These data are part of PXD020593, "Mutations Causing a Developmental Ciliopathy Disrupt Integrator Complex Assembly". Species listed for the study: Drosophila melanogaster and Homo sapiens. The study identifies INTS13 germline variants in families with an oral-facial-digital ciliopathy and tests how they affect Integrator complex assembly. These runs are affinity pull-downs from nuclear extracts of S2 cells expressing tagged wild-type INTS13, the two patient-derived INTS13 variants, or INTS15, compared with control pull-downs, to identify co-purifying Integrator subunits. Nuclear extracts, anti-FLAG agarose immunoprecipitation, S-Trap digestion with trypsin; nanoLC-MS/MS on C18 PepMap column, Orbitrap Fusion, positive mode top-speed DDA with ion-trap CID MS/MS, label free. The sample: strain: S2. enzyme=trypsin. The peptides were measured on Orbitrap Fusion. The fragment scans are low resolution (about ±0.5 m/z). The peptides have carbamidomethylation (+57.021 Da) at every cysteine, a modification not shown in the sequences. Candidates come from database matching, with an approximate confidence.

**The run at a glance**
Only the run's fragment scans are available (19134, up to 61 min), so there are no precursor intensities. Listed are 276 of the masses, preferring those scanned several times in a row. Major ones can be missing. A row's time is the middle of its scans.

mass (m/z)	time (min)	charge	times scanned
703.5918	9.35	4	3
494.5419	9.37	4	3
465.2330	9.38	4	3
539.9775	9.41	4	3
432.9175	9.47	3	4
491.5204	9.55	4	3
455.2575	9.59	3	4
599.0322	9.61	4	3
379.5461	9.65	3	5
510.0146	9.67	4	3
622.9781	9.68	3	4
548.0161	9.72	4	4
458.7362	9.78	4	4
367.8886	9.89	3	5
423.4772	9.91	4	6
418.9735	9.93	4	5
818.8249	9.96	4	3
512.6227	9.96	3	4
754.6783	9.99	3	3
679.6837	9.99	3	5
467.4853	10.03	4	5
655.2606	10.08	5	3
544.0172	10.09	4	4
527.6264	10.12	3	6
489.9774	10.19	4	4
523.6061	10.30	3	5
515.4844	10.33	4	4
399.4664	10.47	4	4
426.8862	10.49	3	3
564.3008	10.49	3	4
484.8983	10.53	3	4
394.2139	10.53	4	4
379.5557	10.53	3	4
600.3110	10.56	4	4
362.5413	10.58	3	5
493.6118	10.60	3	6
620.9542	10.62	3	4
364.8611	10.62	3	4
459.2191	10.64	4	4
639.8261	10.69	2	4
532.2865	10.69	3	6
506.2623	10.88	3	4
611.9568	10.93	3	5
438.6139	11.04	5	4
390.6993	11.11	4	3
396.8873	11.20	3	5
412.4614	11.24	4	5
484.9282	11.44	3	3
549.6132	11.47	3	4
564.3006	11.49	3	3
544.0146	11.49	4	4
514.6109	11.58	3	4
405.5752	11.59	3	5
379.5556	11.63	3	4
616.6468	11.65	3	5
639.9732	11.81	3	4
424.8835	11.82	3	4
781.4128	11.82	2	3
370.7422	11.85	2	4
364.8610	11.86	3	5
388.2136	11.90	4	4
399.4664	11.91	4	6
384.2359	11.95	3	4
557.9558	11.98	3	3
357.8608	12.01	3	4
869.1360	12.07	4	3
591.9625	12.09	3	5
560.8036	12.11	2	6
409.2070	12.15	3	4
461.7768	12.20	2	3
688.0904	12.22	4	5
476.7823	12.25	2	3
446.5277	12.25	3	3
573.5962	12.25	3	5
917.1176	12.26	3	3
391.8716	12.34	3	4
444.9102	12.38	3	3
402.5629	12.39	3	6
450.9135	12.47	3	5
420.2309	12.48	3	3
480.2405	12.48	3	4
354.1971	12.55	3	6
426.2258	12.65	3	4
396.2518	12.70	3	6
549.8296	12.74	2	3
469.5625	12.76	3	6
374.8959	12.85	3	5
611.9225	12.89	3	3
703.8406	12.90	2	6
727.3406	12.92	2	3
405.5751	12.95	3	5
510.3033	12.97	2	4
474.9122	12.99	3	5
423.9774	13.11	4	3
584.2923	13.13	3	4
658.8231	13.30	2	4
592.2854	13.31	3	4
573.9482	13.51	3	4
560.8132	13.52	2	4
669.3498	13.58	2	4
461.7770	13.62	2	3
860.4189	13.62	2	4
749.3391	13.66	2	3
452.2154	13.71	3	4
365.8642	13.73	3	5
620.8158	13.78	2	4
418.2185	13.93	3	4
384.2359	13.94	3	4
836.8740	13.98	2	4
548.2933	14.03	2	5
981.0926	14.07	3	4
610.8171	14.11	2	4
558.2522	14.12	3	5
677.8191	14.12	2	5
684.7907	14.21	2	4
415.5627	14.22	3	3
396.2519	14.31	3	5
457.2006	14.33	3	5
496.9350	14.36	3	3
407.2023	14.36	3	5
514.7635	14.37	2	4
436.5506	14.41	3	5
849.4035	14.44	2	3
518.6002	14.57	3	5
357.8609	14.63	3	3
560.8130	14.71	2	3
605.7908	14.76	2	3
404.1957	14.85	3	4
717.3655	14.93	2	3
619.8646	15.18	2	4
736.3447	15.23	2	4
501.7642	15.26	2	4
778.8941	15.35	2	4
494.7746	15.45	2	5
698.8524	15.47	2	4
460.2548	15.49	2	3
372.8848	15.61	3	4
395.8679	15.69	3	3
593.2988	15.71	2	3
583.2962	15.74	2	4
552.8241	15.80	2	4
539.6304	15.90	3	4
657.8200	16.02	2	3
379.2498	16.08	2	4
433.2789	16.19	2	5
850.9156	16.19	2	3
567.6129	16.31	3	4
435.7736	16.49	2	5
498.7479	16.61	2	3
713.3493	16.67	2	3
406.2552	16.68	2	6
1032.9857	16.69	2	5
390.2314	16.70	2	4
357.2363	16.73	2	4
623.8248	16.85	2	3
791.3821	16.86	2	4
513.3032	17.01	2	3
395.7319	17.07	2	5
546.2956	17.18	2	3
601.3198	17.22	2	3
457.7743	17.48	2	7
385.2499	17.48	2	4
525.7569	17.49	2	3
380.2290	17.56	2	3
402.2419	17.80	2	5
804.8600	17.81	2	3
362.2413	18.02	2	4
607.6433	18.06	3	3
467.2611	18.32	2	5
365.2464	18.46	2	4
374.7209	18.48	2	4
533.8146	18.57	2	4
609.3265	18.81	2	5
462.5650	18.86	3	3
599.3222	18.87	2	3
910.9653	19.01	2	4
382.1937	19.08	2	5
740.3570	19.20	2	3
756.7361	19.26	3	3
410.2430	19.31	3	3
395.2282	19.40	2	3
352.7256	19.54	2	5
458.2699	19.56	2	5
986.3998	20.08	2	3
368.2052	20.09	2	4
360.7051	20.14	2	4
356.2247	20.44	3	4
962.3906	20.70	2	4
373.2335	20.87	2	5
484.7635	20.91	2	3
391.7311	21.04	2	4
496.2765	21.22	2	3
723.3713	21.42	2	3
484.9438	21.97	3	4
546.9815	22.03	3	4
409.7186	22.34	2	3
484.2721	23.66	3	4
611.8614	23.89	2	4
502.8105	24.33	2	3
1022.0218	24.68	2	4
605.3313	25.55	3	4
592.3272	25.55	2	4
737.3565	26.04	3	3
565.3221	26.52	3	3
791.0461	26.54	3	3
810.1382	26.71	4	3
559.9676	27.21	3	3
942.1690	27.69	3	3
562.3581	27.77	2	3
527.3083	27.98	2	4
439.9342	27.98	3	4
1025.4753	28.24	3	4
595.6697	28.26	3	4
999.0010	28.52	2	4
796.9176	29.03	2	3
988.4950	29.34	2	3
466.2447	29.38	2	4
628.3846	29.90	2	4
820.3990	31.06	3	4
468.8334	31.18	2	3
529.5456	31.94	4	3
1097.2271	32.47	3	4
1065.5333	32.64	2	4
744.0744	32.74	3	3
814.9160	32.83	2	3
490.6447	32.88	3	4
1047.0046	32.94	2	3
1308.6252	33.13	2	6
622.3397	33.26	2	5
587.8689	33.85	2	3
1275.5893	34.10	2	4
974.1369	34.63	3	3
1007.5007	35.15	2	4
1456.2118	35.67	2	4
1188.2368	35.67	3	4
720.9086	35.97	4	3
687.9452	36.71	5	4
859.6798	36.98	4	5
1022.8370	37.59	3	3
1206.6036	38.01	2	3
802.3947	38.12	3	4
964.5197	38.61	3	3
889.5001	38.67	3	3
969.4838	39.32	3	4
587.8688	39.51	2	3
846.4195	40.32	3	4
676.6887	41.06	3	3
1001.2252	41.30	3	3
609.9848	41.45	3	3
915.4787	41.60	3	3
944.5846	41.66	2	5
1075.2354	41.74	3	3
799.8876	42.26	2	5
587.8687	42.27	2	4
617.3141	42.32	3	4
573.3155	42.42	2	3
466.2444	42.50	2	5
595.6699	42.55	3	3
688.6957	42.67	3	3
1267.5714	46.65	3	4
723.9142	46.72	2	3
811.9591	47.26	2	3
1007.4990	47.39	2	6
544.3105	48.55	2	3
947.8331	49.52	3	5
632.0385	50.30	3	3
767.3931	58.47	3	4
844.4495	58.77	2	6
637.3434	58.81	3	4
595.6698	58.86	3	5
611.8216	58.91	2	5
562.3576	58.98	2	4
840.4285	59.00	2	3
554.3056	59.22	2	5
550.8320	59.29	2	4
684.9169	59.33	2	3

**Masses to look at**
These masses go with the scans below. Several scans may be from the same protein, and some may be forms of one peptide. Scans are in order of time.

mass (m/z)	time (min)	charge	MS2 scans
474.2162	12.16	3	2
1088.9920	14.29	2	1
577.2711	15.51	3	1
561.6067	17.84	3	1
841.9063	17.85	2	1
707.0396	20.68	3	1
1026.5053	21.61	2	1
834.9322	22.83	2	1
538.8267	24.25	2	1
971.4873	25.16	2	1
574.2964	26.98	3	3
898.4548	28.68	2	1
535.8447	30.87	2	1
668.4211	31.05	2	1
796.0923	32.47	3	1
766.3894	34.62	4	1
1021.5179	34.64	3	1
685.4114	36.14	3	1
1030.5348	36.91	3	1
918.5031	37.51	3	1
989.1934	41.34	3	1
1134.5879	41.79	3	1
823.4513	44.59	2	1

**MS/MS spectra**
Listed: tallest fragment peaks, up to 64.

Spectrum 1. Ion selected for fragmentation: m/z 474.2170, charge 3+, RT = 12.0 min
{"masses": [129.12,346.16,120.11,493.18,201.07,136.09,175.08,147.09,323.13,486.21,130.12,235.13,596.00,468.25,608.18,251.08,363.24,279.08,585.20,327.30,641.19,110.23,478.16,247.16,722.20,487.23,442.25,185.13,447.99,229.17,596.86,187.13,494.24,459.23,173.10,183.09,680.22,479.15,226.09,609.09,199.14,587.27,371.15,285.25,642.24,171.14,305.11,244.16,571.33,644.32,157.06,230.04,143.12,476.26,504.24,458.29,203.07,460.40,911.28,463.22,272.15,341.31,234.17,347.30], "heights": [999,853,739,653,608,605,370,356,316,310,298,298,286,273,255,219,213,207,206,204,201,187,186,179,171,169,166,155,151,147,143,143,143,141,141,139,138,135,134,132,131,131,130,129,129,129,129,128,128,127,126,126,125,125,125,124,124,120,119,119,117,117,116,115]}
Explained peaks:
y1	175.08
y3	346.16
y4	493.18
y5	608.18
y7	722.20
b3	323.13
b4	486.21
b5	585.20
y1-H2O	157.06
b3-H2O	305.11
b6-H2O 2+	341.31
immonium F	120.11
immonium Y	136.09
y4 M+1	494.24
y5 M+1	609.09
Proposed sequence: ANHYVNGGDFGNR
Confidence: near certain
Source protein: Large ribosomal subunit protein uL30 (RpL7, P32100)

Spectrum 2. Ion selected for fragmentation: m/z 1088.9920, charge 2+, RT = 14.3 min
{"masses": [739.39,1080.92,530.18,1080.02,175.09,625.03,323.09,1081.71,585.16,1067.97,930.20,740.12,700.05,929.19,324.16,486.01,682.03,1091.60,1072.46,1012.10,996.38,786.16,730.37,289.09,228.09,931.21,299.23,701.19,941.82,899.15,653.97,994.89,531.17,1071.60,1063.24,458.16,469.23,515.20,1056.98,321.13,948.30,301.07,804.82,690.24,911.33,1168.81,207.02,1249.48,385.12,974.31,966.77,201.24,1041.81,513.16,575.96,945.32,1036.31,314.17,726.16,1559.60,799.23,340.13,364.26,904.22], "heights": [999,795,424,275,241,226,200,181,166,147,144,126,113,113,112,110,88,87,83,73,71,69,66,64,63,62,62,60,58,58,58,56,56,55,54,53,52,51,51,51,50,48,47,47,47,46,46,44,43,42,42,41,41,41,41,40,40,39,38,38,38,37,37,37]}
Relative to scan 1, this peptide measures about 756.34 Da heavier. Recurring here: that scan's b3, b4, b5 and y1.
Explained peaks:
y1	175.09
y2	289.09
y4	530.18
y7	930.20
y10 2+	625.03
y13 2+	739.39
y17 2+	996.38
b3	323.09
b4	486.01
b5	585.16
b6	700.05
b9	929.19
y3-NH3	385.12
y4-NH3	513.16
b4-NH3	469.23
b7-NH3	740.12
b9-H2O	911.33
a4	458.16
a8	786.16
b6-H2O or y11 2+	682.03
precursor-H2O 2+	1080.02
precursor-NH3 2+	1080.92
y4 M+1	531.17
b6 M+1	701.19
y7 M+1	931.21
Proposed sequence: ANHYVN[Deamidated]GGDFGNREDQINR
Confidence: very likely
Source protein: Large ribosomal subunit protein uL30 (RpL7, P32100)

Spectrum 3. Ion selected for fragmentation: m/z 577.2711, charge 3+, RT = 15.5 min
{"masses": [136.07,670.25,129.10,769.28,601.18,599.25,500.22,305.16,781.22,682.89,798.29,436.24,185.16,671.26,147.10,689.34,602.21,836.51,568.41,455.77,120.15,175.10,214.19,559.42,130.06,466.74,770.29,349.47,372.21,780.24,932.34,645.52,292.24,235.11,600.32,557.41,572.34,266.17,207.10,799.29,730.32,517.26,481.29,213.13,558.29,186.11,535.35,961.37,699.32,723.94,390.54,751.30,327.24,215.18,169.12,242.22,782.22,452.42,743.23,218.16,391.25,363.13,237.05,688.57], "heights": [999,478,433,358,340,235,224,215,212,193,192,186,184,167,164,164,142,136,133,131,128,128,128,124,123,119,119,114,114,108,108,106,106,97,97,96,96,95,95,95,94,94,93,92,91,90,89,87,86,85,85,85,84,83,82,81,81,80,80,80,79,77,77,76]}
Explained peaks:
y1	147.10
y2	218.16
y3	305.16
y4	436.24
y5	599.25
y6	670.25
y7	798.29
y8	961.37
y8 2+	481.29
b2	235.11
b3	372.21
b4	500.22
b5	601.18
b7	769.28
b8	932.34
b8 2+	466.74
y1-H2O	129.10
b7-H2O	751.30
b10-H2O 2+	557.41
a2	207.10
immonium Y	136.07
y5 M+1	600.32
b5 M+1	602.21
y6 M+1	671.26
b7 M+1	770.29
y7 M+1	799.29
Proposed sequence: AYHQTPAYQAYMSAK
Confidence: near certain
Source protein: Brahma-associated protein 111kD (Bap111, Q9BIW6)

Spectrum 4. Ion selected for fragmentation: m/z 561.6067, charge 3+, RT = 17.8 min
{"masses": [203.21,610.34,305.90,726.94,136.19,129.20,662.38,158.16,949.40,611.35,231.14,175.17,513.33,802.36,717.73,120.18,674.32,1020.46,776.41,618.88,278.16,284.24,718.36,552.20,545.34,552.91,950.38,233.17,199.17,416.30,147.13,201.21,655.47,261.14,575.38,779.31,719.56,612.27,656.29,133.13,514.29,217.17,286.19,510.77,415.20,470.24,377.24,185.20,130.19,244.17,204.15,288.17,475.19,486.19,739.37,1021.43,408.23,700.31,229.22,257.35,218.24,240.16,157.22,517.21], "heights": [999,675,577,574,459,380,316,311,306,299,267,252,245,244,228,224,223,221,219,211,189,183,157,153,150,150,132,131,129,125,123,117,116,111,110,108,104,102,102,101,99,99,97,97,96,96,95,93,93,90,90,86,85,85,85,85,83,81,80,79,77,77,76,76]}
Explained peaks:
y1	175.17
y3	416.30
y4	545.34
y5	674.32
y6	802.36
y7	949.40
y7 2+	475.19
y8	1020.46
y8 2+	510.77
y9 2+	575.38
y10 2+	618.88
y11 2+	662.38
y12 2+	726.94
y13 2+	776.41
b2	231.14
y1-H2O	157.22
a2	203.21
y7 M+1	950.38
y8 M+1	1021.43
Proposed sequence: MVESSEAFQEELKR
Confidence: near certain
Source protein: Brahma-associated protein 111kD (Bap111, Q9BIW6)

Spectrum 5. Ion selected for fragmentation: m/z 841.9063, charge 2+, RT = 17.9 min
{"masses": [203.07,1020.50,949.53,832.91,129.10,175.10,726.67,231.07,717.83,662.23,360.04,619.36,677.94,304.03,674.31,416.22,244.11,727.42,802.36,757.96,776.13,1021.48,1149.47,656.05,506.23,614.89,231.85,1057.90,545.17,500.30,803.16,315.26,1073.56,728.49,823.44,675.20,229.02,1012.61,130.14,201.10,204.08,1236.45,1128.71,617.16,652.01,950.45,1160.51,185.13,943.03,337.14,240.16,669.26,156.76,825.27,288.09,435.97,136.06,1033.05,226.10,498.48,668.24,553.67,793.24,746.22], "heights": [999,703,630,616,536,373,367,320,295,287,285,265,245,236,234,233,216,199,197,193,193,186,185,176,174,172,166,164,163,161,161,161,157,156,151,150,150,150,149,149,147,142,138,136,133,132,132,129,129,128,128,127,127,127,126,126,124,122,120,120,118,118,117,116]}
The same neutral mass as scan 4, in a different charge state and at about the same time. The peaks in common include scan 4's y3, y4, y5, y6, y7, y8, y11 2+ and y12 2+.
Explained peaks:
y1	175.10
y3	416.22
y4	545.17
y5	674.31
y6	802.36
y7	949.53
y8	1020.50
y9	1149.47
y10	1236.45
y11 2+	662.23
y12 2+	726.67
b2	231.07
b3	360.04
a2	203.07
a5	506.23
precursor-H2O 2+	832.91
y7 M+1	950.45
y8 M+1	1021.48
Proposed sequence: MVESSEAFQEELKR
Confidence: near certain
Source protein: Brahma-associated protein 111kD (Bap111, Q9BIW6)

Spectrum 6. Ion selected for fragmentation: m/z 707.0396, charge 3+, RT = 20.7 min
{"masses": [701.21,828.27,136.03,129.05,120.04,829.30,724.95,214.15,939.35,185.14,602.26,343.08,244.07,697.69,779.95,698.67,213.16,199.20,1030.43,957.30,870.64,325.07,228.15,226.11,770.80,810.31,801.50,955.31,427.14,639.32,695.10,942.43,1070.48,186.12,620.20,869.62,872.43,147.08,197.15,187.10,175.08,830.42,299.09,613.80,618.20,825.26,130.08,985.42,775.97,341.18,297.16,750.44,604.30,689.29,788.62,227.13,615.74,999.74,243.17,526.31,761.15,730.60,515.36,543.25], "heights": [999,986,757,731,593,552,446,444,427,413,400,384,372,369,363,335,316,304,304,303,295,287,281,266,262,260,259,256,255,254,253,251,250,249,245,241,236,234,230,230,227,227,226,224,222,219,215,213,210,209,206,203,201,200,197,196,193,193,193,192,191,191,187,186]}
Explained peaks:
y1	147.08
y6	602.26
y7	730.60
y8	801.50
y9	872.43
y11	1030.43
y13 2+	639.32
y15 2+	724.95
y19 2+	939.35
b5	543.25
y1-H2O	129.05
y2-NH3	243.17
b4-NH3	427.14
b15-H2O 2+	750.44
a2	214.15
b5-NH3 or y16 3+	526.31
precursor-H2O 3+	701.21
immonium F	120.04
Proposed sequence: QLSDVQGDFVGTAAKPGTSLK
Confidence: near certain
Source protein: FI03862p (CG4806-RA, B5RJM2)

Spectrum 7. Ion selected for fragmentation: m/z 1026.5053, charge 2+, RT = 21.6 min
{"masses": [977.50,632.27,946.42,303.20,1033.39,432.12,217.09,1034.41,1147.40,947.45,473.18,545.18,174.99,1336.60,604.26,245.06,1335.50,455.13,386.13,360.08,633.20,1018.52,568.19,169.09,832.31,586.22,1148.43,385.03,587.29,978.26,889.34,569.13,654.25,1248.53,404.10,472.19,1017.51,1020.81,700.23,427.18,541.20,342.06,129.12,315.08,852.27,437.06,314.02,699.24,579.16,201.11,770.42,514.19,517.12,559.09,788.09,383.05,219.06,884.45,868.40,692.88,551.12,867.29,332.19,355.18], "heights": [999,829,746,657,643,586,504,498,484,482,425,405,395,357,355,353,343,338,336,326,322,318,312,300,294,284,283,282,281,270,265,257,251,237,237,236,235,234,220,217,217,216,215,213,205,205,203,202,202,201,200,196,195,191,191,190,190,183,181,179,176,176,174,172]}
Explained peaks:
y1	174.99
y2	303.20
y3	432.12
y4	545.18
y5	632.27
y7	832.31
y8	889.34
y9	946.42
y10	1033.39
y11	1147.40
y12	1248.53
y13	1335.50
b2	245.06
b3	332.19
b5	517.12
b6	604.26
b3-H2O	314.02
b3-NH3	315.08
b4-H2O	385.03
b6-H2O	586.22
b7-H2O	699.24
b7-NH3	700.23
a2	217.09
precursor-H2O 2+	1017.51
y5 M+1	633.20
y9 M+1	947.45
y10 M+1	1034.41
y11 M+1	1148.43
y13 M+1	1336.60
Proposed sequence: IMSANSISTNSGGSLSLEQR
Confidence: near certain
Source protein: DNA-binding protein Ets97D (Ets97D, Q04688)

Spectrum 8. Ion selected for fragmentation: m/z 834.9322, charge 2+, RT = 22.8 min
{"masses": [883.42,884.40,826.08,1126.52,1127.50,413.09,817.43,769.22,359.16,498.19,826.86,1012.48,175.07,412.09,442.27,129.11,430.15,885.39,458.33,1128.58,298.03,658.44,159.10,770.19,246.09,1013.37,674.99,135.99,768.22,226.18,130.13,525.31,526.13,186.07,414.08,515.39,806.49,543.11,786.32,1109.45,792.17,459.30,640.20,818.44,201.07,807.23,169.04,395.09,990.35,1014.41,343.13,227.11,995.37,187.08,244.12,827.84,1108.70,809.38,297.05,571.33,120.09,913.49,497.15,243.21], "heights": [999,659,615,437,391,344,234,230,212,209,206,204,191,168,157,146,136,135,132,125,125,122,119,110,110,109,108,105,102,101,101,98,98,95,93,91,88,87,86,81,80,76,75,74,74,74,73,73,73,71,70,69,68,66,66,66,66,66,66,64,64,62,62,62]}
Explained peaks:
y1	175.07
y2	246.09
y3	359.16
y4	458.33
y5	571.33
y6	658.44
y8	883.42
y8 2+	442.27
y9	1012.48
y10	1126.52
b2	186.07
b4	430.15
b5	543.11
b7	786.32
y10-H2O	1108.70
b2-NH3	169.04
b3-H2O	297.05
b3-NH3	298.03
b4-H2O	412.09
b4-NH3	413.09
b5-H2O	525.31
b6-NH3	640.20
b7-H2O	768.22
b7-NH3	769.22
precursor-H2O 2+	826.08
b4-NH3 M+1	414.08
b7-NH3 M+1	770.19
y8 M+1	884.40
y9 M+1	1013.37
y10 M+1	1127.50
Proposed sequence: QGEDINEPQSLVLAR
Confidence: near certain
Source protein: Mediator of RNA polymerase II transcription subunit 24 (MED24, Q9VSF2)

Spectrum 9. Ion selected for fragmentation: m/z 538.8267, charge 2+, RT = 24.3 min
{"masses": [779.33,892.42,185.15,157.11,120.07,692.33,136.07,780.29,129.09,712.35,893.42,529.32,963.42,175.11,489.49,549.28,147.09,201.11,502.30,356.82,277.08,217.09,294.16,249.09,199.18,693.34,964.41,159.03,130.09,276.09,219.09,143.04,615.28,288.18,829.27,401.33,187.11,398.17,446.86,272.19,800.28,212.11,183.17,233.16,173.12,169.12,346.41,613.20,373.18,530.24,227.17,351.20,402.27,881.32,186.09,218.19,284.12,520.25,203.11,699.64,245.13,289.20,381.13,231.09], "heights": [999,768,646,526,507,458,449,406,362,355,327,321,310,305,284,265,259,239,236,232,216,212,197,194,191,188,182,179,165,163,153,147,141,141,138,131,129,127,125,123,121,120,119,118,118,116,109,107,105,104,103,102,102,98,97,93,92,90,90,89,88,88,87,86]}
Explained peaks:
y1	175.11
y2	288.18
y3	401.33
y4	529.32
y5	692.33
y6	779.33
y7	892.42
y7 2+	446.86
y8	963.42
b2	185.15
a5	520.25
a2 or y1-H2O	157.11
immonium Y	136.07
y5 M+1	693.34
y6 M+1	780.29
y7 M+1	893.42
y8 M+1	964.41
Proposed sequence: LALSYQIIR
Confidence: near certain
Source protein: Mediator of RNA polymerase II transcription subunit 24 (MED24, Q9VSF2)

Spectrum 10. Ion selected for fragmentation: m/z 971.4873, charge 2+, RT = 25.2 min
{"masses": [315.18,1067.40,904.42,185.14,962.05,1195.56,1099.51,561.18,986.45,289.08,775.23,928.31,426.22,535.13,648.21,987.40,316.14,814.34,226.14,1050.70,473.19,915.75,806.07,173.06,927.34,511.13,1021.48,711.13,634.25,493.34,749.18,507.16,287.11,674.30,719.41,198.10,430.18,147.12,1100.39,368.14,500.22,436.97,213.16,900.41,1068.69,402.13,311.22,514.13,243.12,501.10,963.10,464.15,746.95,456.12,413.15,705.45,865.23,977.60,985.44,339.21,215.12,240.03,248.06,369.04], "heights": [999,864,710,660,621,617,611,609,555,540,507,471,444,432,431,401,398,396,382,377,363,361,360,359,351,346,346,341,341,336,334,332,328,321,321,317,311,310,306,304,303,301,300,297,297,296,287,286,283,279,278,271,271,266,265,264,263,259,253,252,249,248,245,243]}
Explained peaks:
y1	147.12
y2	248.06
y5	561.18
y6	674.30
y7	775.23
y8	904.42
y9	1067.40
y10	1195.56
y15 2+	865.23
b2	213.16
b4	430.18
b6	648.21
a2	185.14
a4	402.13
a5	473.19
Proposed sequence: LVGCAFVQYETINQATK
Confidence: near certain
Source protein: FI03862p (CG4806-RA, B5RJM2)

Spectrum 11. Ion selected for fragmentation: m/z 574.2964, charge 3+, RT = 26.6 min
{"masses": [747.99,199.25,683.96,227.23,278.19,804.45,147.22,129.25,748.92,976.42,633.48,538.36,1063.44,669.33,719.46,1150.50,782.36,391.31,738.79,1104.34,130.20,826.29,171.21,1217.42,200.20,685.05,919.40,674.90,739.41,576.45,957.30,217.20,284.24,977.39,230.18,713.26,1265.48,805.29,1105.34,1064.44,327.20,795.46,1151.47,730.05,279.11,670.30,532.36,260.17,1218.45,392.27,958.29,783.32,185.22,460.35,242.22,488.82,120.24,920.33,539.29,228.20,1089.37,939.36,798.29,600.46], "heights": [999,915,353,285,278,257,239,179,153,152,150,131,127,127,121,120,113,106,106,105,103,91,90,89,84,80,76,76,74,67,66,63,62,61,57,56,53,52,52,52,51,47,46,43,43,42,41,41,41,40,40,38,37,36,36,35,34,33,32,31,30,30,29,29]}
Explained peaks:
y1	147.22
y2	278.19
y3	391.31
y4	538.36
y5	669.33
y6	782.36
y7	919.40
y7 2+	460.35
y8	976.42
y8 2+	488.82
y9	1063.44
y9 2+	532.36
y10	1150.50
y11	1265.48
y11 2+	633.48
y12 2+	683.96
y13 2+	719.46
y14 2+	747.99
y15 2+	804.45
b2	227.23
b3	284.24
b10	939.36
y1-H2O	129.25
y2-H2O	260.17
y14-H2O 2+	738.79
a2	199.25
immonium F	120.24
y3 M+1	392.27
y4 M+1	539.29
y5 M+1	670.30
y6 M+1	783.32
y7 M+1	920.33
y8 M+1	977.39
y9 M+1	1064.44
y10 M+1	1151.47
Proposed sequence: ILGATDSSGHLMFLMK
Confidence: near certain
Source protein: GM01918p (HP1b, Q95SE0)

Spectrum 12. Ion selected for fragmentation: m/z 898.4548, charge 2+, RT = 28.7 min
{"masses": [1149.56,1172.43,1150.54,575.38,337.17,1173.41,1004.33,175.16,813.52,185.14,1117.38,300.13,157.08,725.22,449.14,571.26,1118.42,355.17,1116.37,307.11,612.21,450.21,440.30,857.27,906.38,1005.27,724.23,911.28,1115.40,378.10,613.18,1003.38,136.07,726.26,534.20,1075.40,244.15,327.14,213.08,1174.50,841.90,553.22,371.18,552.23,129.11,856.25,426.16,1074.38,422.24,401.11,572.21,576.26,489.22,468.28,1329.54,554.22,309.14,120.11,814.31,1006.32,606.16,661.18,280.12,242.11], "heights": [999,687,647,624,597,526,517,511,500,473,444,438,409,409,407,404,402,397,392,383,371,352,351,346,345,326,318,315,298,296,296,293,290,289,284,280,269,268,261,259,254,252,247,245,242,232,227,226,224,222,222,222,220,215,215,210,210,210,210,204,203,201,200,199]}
Explained peaks:
y2	307.11
y3	378.10
y4	449.14
y5	612.21
y6	725.22
y8	911.28
y10	1115.40
y11	1172.43
y16 2+	813.52
y17 2+	841.90
b4	355.17
b5	468.28
y1-H2O	129.11
b4-H2O	337.17
b7-H2O	606.16
b14-H2O	1329.54
a4	327.14
immonium F	120.11
immonium Y	136.07
y11 M+1	1173.41
Proposed sequence: IGPSIGVGGFGEIYAACK
Confidence: near certain
Source protein: Nucleosomal histone kinase 1 (ball, Q7KRY6)

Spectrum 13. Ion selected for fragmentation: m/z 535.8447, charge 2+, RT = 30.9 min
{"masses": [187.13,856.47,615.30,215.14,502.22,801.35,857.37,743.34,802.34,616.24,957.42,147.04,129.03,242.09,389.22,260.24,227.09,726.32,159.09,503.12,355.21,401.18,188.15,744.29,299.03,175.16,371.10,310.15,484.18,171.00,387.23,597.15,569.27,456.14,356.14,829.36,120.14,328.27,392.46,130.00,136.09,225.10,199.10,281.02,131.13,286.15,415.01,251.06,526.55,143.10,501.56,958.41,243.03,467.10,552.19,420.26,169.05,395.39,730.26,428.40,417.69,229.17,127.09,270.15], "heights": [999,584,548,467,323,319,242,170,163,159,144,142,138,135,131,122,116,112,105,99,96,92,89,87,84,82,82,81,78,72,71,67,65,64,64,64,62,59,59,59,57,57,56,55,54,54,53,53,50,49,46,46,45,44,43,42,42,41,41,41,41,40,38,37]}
Explained peaks:
y1	147.04
y2	260.24
y3	389.22
y4	502.22
y5	615.30
y6	743.34
y7	856.47
b2	215.14
b3	328.27
b4	456.14
b5	569.27
y1-H2O	129.03
y2-H2O	242.09
y3-H2O	371.10
y4-H2O	484.18
y6-NH3	726.32
b3-H2O	310.15
b5-NH3	552.19
a2	187.13
y4 M+1	503.12
y5 M+1	616.24
y6 M+1	744.29
y7 M+1	857.37
Proposed sequence: TLLQLIELK
Confidence: near certain
Source protein: LP20791p (Dmel\CG13124, Q9VL73)

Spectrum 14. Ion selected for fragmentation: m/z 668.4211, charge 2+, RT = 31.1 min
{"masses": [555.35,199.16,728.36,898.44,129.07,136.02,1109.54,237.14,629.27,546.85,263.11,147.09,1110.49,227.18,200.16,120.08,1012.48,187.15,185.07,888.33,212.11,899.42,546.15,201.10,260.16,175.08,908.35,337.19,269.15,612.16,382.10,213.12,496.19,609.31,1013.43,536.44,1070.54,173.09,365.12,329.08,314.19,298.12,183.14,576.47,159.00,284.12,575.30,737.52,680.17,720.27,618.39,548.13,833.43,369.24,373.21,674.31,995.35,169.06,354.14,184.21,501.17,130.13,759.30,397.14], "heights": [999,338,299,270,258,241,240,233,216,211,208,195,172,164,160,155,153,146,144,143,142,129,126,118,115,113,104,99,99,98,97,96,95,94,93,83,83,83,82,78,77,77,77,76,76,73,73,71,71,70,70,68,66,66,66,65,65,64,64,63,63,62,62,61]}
Explained peaks:
y1	147.09
y2	260.16
y3	373.21
y4	501.17
y5	629.27
y6	728.36
y6 2+	365.12
y8	898.44
y9	1012.48
y10	1109.54
y10 2+	555.35
b2	227.18
y1-H2O	129.07
a2	199.16
y8 M+1	899.42
y9 M+1	1013.43
y10 M+1	1110.49
Proposed sequence: LLPNGLVQQLLK
Confidence: near certain
Source protein: Mediator of RNA polymerase II transcription subunit 24 (MED24, Q9VSF2)

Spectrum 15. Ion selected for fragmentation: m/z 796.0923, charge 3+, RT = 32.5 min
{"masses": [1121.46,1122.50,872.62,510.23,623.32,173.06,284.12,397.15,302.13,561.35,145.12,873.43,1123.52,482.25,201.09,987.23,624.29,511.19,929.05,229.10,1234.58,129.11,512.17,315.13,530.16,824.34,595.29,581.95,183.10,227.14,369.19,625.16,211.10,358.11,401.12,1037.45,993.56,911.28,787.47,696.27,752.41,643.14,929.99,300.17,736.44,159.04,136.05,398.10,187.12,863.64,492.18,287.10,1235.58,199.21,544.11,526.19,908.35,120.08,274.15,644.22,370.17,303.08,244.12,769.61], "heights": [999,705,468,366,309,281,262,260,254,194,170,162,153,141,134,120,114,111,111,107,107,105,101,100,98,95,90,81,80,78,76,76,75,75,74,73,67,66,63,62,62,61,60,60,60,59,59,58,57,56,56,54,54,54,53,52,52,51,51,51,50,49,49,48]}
Explained peaks:
y2	274.15
y5 2+	369.19
y6	824.34
y7	911.28
y9	1121.46
y9 2+	561.35
y10	1234.58
y15 2+	872.62
y15 3+	581.95
y16 2+	929.05
y17 2+	993.56
b2	173.06
b3	302.13
b4	401.12
b4 2+	201.09
b5	530.16
b6	643.14
b3-H2O	284.12
b9-H2O	908.35
a2	145.12
immonium Y	136.05
y9 M+1	1122.50
y10 M+1	1235.58
Proposed sequence: TAEVELPGELLIPLSSHYYVR
Confidence: near certain
Source protein: Transcription-associated protein 1 (Nipped-A, Q8I8U7)

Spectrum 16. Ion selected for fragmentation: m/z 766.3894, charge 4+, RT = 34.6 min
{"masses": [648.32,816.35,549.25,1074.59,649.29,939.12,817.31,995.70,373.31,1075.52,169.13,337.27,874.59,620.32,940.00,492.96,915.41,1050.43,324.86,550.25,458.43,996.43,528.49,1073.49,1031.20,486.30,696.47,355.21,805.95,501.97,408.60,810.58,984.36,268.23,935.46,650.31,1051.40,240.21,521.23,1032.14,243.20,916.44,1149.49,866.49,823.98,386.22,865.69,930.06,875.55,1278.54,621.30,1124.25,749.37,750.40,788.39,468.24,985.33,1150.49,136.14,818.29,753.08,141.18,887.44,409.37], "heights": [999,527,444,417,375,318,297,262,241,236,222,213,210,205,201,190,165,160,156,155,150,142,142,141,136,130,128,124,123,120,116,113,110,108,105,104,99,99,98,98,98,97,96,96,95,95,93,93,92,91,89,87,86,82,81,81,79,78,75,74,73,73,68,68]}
Explained peaks:
y5	648.32
y6	749.37
y8	935.46
y8 2+	468.24
y9	1050.43
y10	1149.49
y11	1278.54
y12 2+	696.47
y13 2+	753.08
y14 2+	810.58
y15 2+	874.59
y16 2+	939.12
y17 2+	995.70
y18 2+	1031.20
y19 2+	1074.59
y20 2+	1124.25
b3	386.22
b4	549.25
b6 2+	373.31
b7	816.35
b7 2+	408.60
b8	915.41
b8 2+	458.43
b9 2+	501.97
b10	1073.49
b9-H2O	984.36
a4	521.23
a7	788.39
b5 2+ or y5 2+	324.86
immonium Y	136.14
b4 M+1	550.25
y5 M+1	649.29
b7 M+1	817.31
b8 M+1	916.44
y9 M+1	1051.40
y10 M+1	1150.49
Proposed sequence: RDNYVPAVSALEQDIIEVDADTKEMLK
Confidence: very likely
Source protein: Small ribosomal subunit protein eS17 (RpS17, P17704)

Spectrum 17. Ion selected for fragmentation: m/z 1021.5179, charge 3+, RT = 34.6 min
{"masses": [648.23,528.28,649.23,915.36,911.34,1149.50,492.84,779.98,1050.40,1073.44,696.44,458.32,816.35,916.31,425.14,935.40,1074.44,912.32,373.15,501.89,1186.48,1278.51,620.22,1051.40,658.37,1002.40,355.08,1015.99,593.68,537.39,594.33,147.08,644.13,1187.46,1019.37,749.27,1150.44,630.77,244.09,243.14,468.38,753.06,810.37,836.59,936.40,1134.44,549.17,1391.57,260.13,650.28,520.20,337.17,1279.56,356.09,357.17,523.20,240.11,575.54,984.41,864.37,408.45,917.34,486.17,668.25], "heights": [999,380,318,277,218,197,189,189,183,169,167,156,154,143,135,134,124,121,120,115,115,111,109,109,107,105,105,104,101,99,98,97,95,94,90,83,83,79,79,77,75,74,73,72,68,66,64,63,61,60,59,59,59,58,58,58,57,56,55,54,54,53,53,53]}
The same neutral mass as scan 16, in a different charge state and at about the same time. The peaks in common include that scan's y8, y8 2+, y9, y10, y11, y12 2+, y13 2+ and y14 2+.
Explained peaks:
y1	147.08
y2	260.13
y4	520.20
y6	749.27
y7	864.37
y8	935.40
y8 2+	468.38
y9	1050.40
y10	1149.50
y11	1278.51
y12	1391.57
y12 2+	696.44
y13 2+	753.06
y14 2+	810.37
b4	549.17
b7	816.35
b8	915.36
b8 2+	458.32
b9	1002.40
b9 2+	501.89
b10	1073.44
b10 2+	537.39
b11	1186.48
b11 2+	593.68
b12 2+	658.37
b14 2+	779.98
b15 2+	836.59
y2-NH3	243.14
b9-H2O	984.41
b10-H2O 2+	528.28
a2	244.09
y3-H2O or b6 2+	373.15
a5 or y16-H2O 3+	620.22
b5 or y5	648.23
b8 M+1	916.31
y8 M+1	936.40
y9 M+1	1051.40
y10 M+1	1150.44
b11 M+1	1187.46
y11 M+1	1279.56
Proposed sequence: RDNYVPAVSALEQDIIEVDADTKEMLK
Confidence: near certain
Source protein: Small ribosomal subunit protein eS17 (RpS17, P17704)

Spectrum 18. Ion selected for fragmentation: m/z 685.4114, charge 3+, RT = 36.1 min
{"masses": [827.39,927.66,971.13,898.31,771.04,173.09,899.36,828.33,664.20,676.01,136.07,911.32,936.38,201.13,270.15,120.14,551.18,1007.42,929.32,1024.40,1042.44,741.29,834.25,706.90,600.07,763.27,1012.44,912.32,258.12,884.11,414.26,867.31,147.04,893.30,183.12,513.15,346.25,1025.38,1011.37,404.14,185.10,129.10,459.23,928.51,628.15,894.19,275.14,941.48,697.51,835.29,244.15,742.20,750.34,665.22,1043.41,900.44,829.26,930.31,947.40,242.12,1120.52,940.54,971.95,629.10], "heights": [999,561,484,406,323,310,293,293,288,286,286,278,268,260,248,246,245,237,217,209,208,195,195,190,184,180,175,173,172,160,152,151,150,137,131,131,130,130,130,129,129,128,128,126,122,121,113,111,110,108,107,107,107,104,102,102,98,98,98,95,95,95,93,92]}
Explained peaks:
y1	147.04
y2	275.14
y4	459.23
y10 2+	600.07
y12 2+	706.90
y13 2+	771.04
y14 2+	827.39
y15 2+	884.11
y16 2+	927.66
y17 2+	971.13
b2	201.13
b15 2+	834.25
b2-H2O	183.12
b3-H2O	270.15
a2	173.09
Proposed sequence: LSSILQTILRDEIIALQK
Confidence: near certain
Source protein: Transcription-associated protein 1 (Nipped-A, Q8I8U7)

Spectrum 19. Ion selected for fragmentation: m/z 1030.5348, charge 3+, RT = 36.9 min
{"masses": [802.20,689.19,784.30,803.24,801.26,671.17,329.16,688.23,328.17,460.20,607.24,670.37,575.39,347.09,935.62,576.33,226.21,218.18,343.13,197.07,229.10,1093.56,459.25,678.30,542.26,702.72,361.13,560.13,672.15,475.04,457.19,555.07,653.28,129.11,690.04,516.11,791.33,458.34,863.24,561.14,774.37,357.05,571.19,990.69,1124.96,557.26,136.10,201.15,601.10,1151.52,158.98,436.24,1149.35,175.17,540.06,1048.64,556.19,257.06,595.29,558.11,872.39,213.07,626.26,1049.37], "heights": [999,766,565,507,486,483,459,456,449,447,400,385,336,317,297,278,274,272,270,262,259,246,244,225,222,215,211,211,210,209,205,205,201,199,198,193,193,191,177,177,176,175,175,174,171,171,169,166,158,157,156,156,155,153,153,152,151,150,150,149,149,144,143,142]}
Explained peaks:
y2	218.18
y3	347.09
y4	460.20
y5	607.24
y6	678.30
y7	791.33
y16 2+	935.62
b6	560.13
b11 2+	575.39
y3-H2O	329.16
y7-NH3	774.37
b6-H2O	542.26
Proposed sequence: GSLTNSNFTLNAPQVEQQLQQLAFIEAK
Confidence: very likely
Source protein: Mediator of RNA polymerase II transcription subunit 24 (MED24, Q9VSF2)

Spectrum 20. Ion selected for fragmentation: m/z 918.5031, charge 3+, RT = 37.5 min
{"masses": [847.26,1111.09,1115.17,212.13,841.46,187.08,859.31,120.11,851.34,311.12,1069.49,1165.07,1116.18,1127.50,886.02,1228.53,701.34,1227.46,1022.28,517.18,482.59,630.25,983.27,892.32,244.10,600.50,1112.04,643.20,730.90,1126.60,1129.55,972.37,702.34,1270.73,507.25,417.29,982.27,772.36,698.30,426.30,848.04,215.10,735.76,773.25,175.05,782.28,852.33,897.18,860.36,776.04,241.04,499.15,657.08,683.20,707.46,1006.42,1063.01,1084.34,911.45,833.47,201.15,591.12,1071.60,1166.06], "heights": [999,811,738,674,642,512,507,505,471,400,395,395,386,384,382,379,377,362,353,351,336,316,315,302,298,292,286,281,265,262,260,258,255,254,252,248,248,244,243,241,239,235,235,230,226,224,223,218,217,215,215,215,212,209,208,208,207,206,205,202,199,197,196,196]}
Explained peaks:
y1	175.05
y5	517.18
y6	630.25
y7	701.34
y8	772.36
y9	859.31
y10	972.37
y11	1069.49
y12	1126.60
y13	1227.46
y17 2+	841.46
y18 2+	892.32
y20 2+	1022.28
y22 2+	1115.17
y23 2+	1165.07
y25 3+	847.26
b2	215.10
b13 2+	707.46
b21 2+	1063.01
y5-H2O	499.15
b5-H2O	507.25
b13-H2O 2+	698.30
a2	187.08
y7-H2O or a7	683.20
immonium F	120.11
y9 M+1	860.36
Proposed sequence: LTPNVGEFITHFGITGPLSAAIVATAR
Confidence: near certain
Source protein: Transcription-associated protein 1 (Nipped-A, Q8I8U7)

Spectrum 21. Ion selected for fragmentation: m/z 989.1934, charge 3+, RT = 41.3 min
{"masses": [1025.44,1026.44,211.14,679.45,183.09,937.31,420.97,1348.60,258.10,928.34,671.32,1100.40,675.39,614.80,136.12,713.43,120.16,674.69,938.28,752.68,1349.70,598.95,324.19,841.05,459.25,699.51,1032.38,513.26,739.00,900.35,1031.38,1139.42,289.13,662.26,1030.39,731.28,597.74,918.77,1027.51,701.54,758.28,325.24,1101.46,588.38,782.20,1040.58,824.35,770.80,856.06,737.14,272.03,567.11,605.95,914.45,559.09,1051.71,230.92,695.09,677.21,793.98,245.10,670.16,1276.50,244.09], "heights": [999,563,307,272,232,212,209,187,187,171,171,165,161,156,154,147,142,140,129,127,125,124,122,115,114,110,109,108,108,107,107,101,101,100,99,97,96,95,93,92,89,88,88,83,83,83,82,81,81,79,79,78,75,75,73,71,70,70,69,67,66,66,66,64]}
Explained peaks:
y2	289.13
y5	588.38
y8	928.34
y9	1025.44
y9 2+	513.26
y12	1348.60
y13 2+	731.28
b3	258.10
b9	824.35
b10	937.31
b11	1100.40
b12 2+	614.80
b13 2+	679.45
b14 2+	752.68
b17 2+	914.45
y2-NH3	272.03
b2-H2O	183.09
b13-H2O 2+	670.16
y4 or b6	459.25
immonium F	120.16
immonium Y	136.12
b10 M+1	938.28
y9 M+1	1026.44
b11 M+1	1101.46
y12 M+1	1349.70
Proposed sequence: SIGGGSHDLLYQEFLPLLPNLLEGLNR
Confidence: near certain
Source protein: Transcription-associated protein 1 (Nipped-A, Q8I8U7)

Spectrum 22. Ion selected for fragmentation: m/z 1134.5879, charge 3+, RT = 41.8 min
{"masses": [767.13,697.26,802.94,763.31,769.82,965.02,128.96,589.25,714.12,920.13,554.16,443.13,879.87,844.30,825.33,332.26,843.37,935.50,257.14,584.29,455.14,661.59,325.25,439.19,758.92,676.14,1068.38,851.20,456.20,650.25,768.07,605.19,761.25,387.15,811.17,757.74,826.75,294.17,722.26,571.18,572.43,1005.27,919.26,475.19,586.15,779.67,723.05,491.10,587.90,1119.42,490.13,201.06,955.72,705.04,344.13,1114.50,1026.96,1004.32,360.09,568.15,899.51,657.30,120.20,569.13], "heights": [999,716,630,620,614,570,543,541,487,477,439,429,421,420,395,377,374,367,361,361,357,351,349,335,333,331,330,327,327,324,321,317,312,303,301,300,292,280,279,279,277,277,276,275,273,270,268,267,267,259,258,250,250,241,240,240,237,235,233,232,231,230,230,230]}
Explained peaks:
y3	332.26
y5	589.25
y6	676.14
y7	763.31
y9	1005.27
b3	360.09
b5	586.15
b13 2+	769.82
b14 2+	843.37
b16 2+	935.50
y2-NH3	201.06
y5-H2O	571.18
b5-H2O or y10 2+	568.15
immonium F	120.20
Proposed sequence: ETELLKPLNMIQQFLAPLTSEELSSQENAK
Confidence: near certain
Source protein: Mediator of RNA polymerase II transcription subunit 24 (MED24, Q9VSF2)

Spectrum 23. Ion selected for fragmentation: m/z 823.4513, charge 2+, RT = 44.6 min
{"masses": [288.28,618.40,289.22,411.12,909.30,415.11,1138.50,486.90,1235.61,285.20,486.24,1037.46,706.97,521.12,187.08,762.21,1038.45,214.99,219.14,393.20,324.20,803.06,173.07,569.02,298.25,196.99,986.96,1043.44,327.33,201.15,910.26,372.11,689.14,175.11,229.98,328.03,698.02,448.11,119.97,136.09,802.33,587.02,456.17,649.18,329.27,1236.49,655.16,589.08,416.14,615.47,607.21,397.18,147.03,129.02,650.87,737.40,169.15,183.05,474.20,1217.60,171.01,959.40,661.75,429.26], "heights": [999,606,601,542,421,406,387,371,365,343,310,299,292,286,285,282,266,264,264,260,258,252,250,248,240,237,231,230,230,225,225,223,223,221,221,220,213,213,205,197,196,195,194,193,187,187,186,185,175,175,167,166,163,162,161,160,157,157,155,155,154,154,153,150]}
Explained peaks:
y1	175.11
y2	288.28
y5	649.18
y6	762.21
y7	909.30
y8	1037.46
y9	1138.50
y10	1235.61
y10 2+	618.40
y11 2+	661.75
b3	324.20
b4	411.12
b7	737.40
y10-H2O	1217.60
b4-H2O	393.20
a2	183.05
immonium F	119.97
y7 M+1	910.26
y10 M+1	1236.49
Proposed sequence: [Gln->pyro-Glu]-QVLSPTQFLDFVIR
Confidence: near certain
Source protein: Shattered (shtd, Q9VXV3)

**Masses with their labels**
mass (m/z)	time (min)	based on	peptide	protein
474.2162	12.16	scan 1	ANHYVNGGDFGNR	RpL7
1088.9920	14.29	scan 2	ANHYVN[Deamidated]GGDFGNREDQINR	RpL7
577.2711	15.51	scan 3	AYHQTPAYQAYMSAK	Bap111
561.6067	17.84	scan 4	MVESSEAFQEELKR	Bap111
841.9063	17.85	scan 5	MVESSEAFQEELKR	Bap111
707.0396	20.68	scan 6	QLSDVQGDFVGTAAKPGTSLK	FI03862p (B5RJM2)
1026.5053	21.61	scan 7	IMSANSISTNSGGSLSLEQR	Ets97D
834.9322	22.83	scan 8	QGEDINEPQSLVLAR	MED24
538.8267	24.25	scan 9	LALSYQIIR	MED24
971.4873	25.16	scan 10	LVGCAFVQYETINQATK	FI03862p (B5RJM2)
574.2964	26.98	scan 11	ILGATDSSGHLMFLMK	HP1b
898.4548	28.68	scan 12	IGPSIGVGGFGEIYAACK	ball
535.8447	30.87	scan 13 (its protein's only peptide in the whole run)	TLLQLIELK	LP20791p (Q9VL73) (rests on one peptide)
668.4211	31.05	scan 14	LLPNGLVQQLLK	MED24
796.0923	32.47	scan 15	TAEVELPGELLIPLSSHYYVR	Nipped-A
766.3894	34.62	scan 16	RDNYVPAVSALEQDIIEVDADTKEMLK	RpS17
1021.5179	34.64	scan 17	RDNYVPAVSALEQDIIEVDADTKEMLK	RpS17
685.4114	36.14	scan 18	LSSILQTILRDEIIALQK	Nipped-A
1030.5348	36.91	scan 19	GSLTNSNFTLNAPQVEQQLQQLAFIEAK	MED24
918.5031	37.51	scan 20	LTPNVGEFITHFGITGPLSAAIVATAR	Nipped-A
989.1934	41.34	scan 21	SIGGGSHDLLYQEFLPLLPNLLEGLNR	Nipped-A
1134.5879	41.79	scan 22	ETELLKPLNMIQQFLAPLTSEELSSQENAK	MED24
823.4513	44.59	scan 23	[Gln->pyro-Glu]-QVLSPTQFLDFVIR	shtd

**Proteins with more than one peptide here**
- Scans 1 and 2: 2 peptides of Large ribosomal subunit protein uL30 (RpL7, P32100). These scans cover residues 228-246 of its 252 residues.
- Scans 3, 4 and 5: 2 peptides of Brahma-associated protein 111kD (Bap111, Q9BIW6). These scans cover residues 155-169 and 284-297 of its 749 residues.
- Scans 6 and 10: 2 peptides of FI03862p (CG4806-RA, B5RJM2). These scans cover residues 90-106 and 549-569 of its 660 residues.
- Scans 8, 9, 14, 19 and 22: 5 peptides of Mediator of RNA polymerase II transcription subunit 24 (MED24, Q9VSF2). These scans cover residues 199-226, 634-663, 666-674, 785-799 and 936-947 of its 993 residues.
- Scans 15, 18, 20 and 21: 4 peptides of Transcription-associated protein 1 (Nipped-A, Q8I8U7). These scans cover residues 733-759, 3404-3424, 3660-3686 and 3695-3712 of its 3790 residues.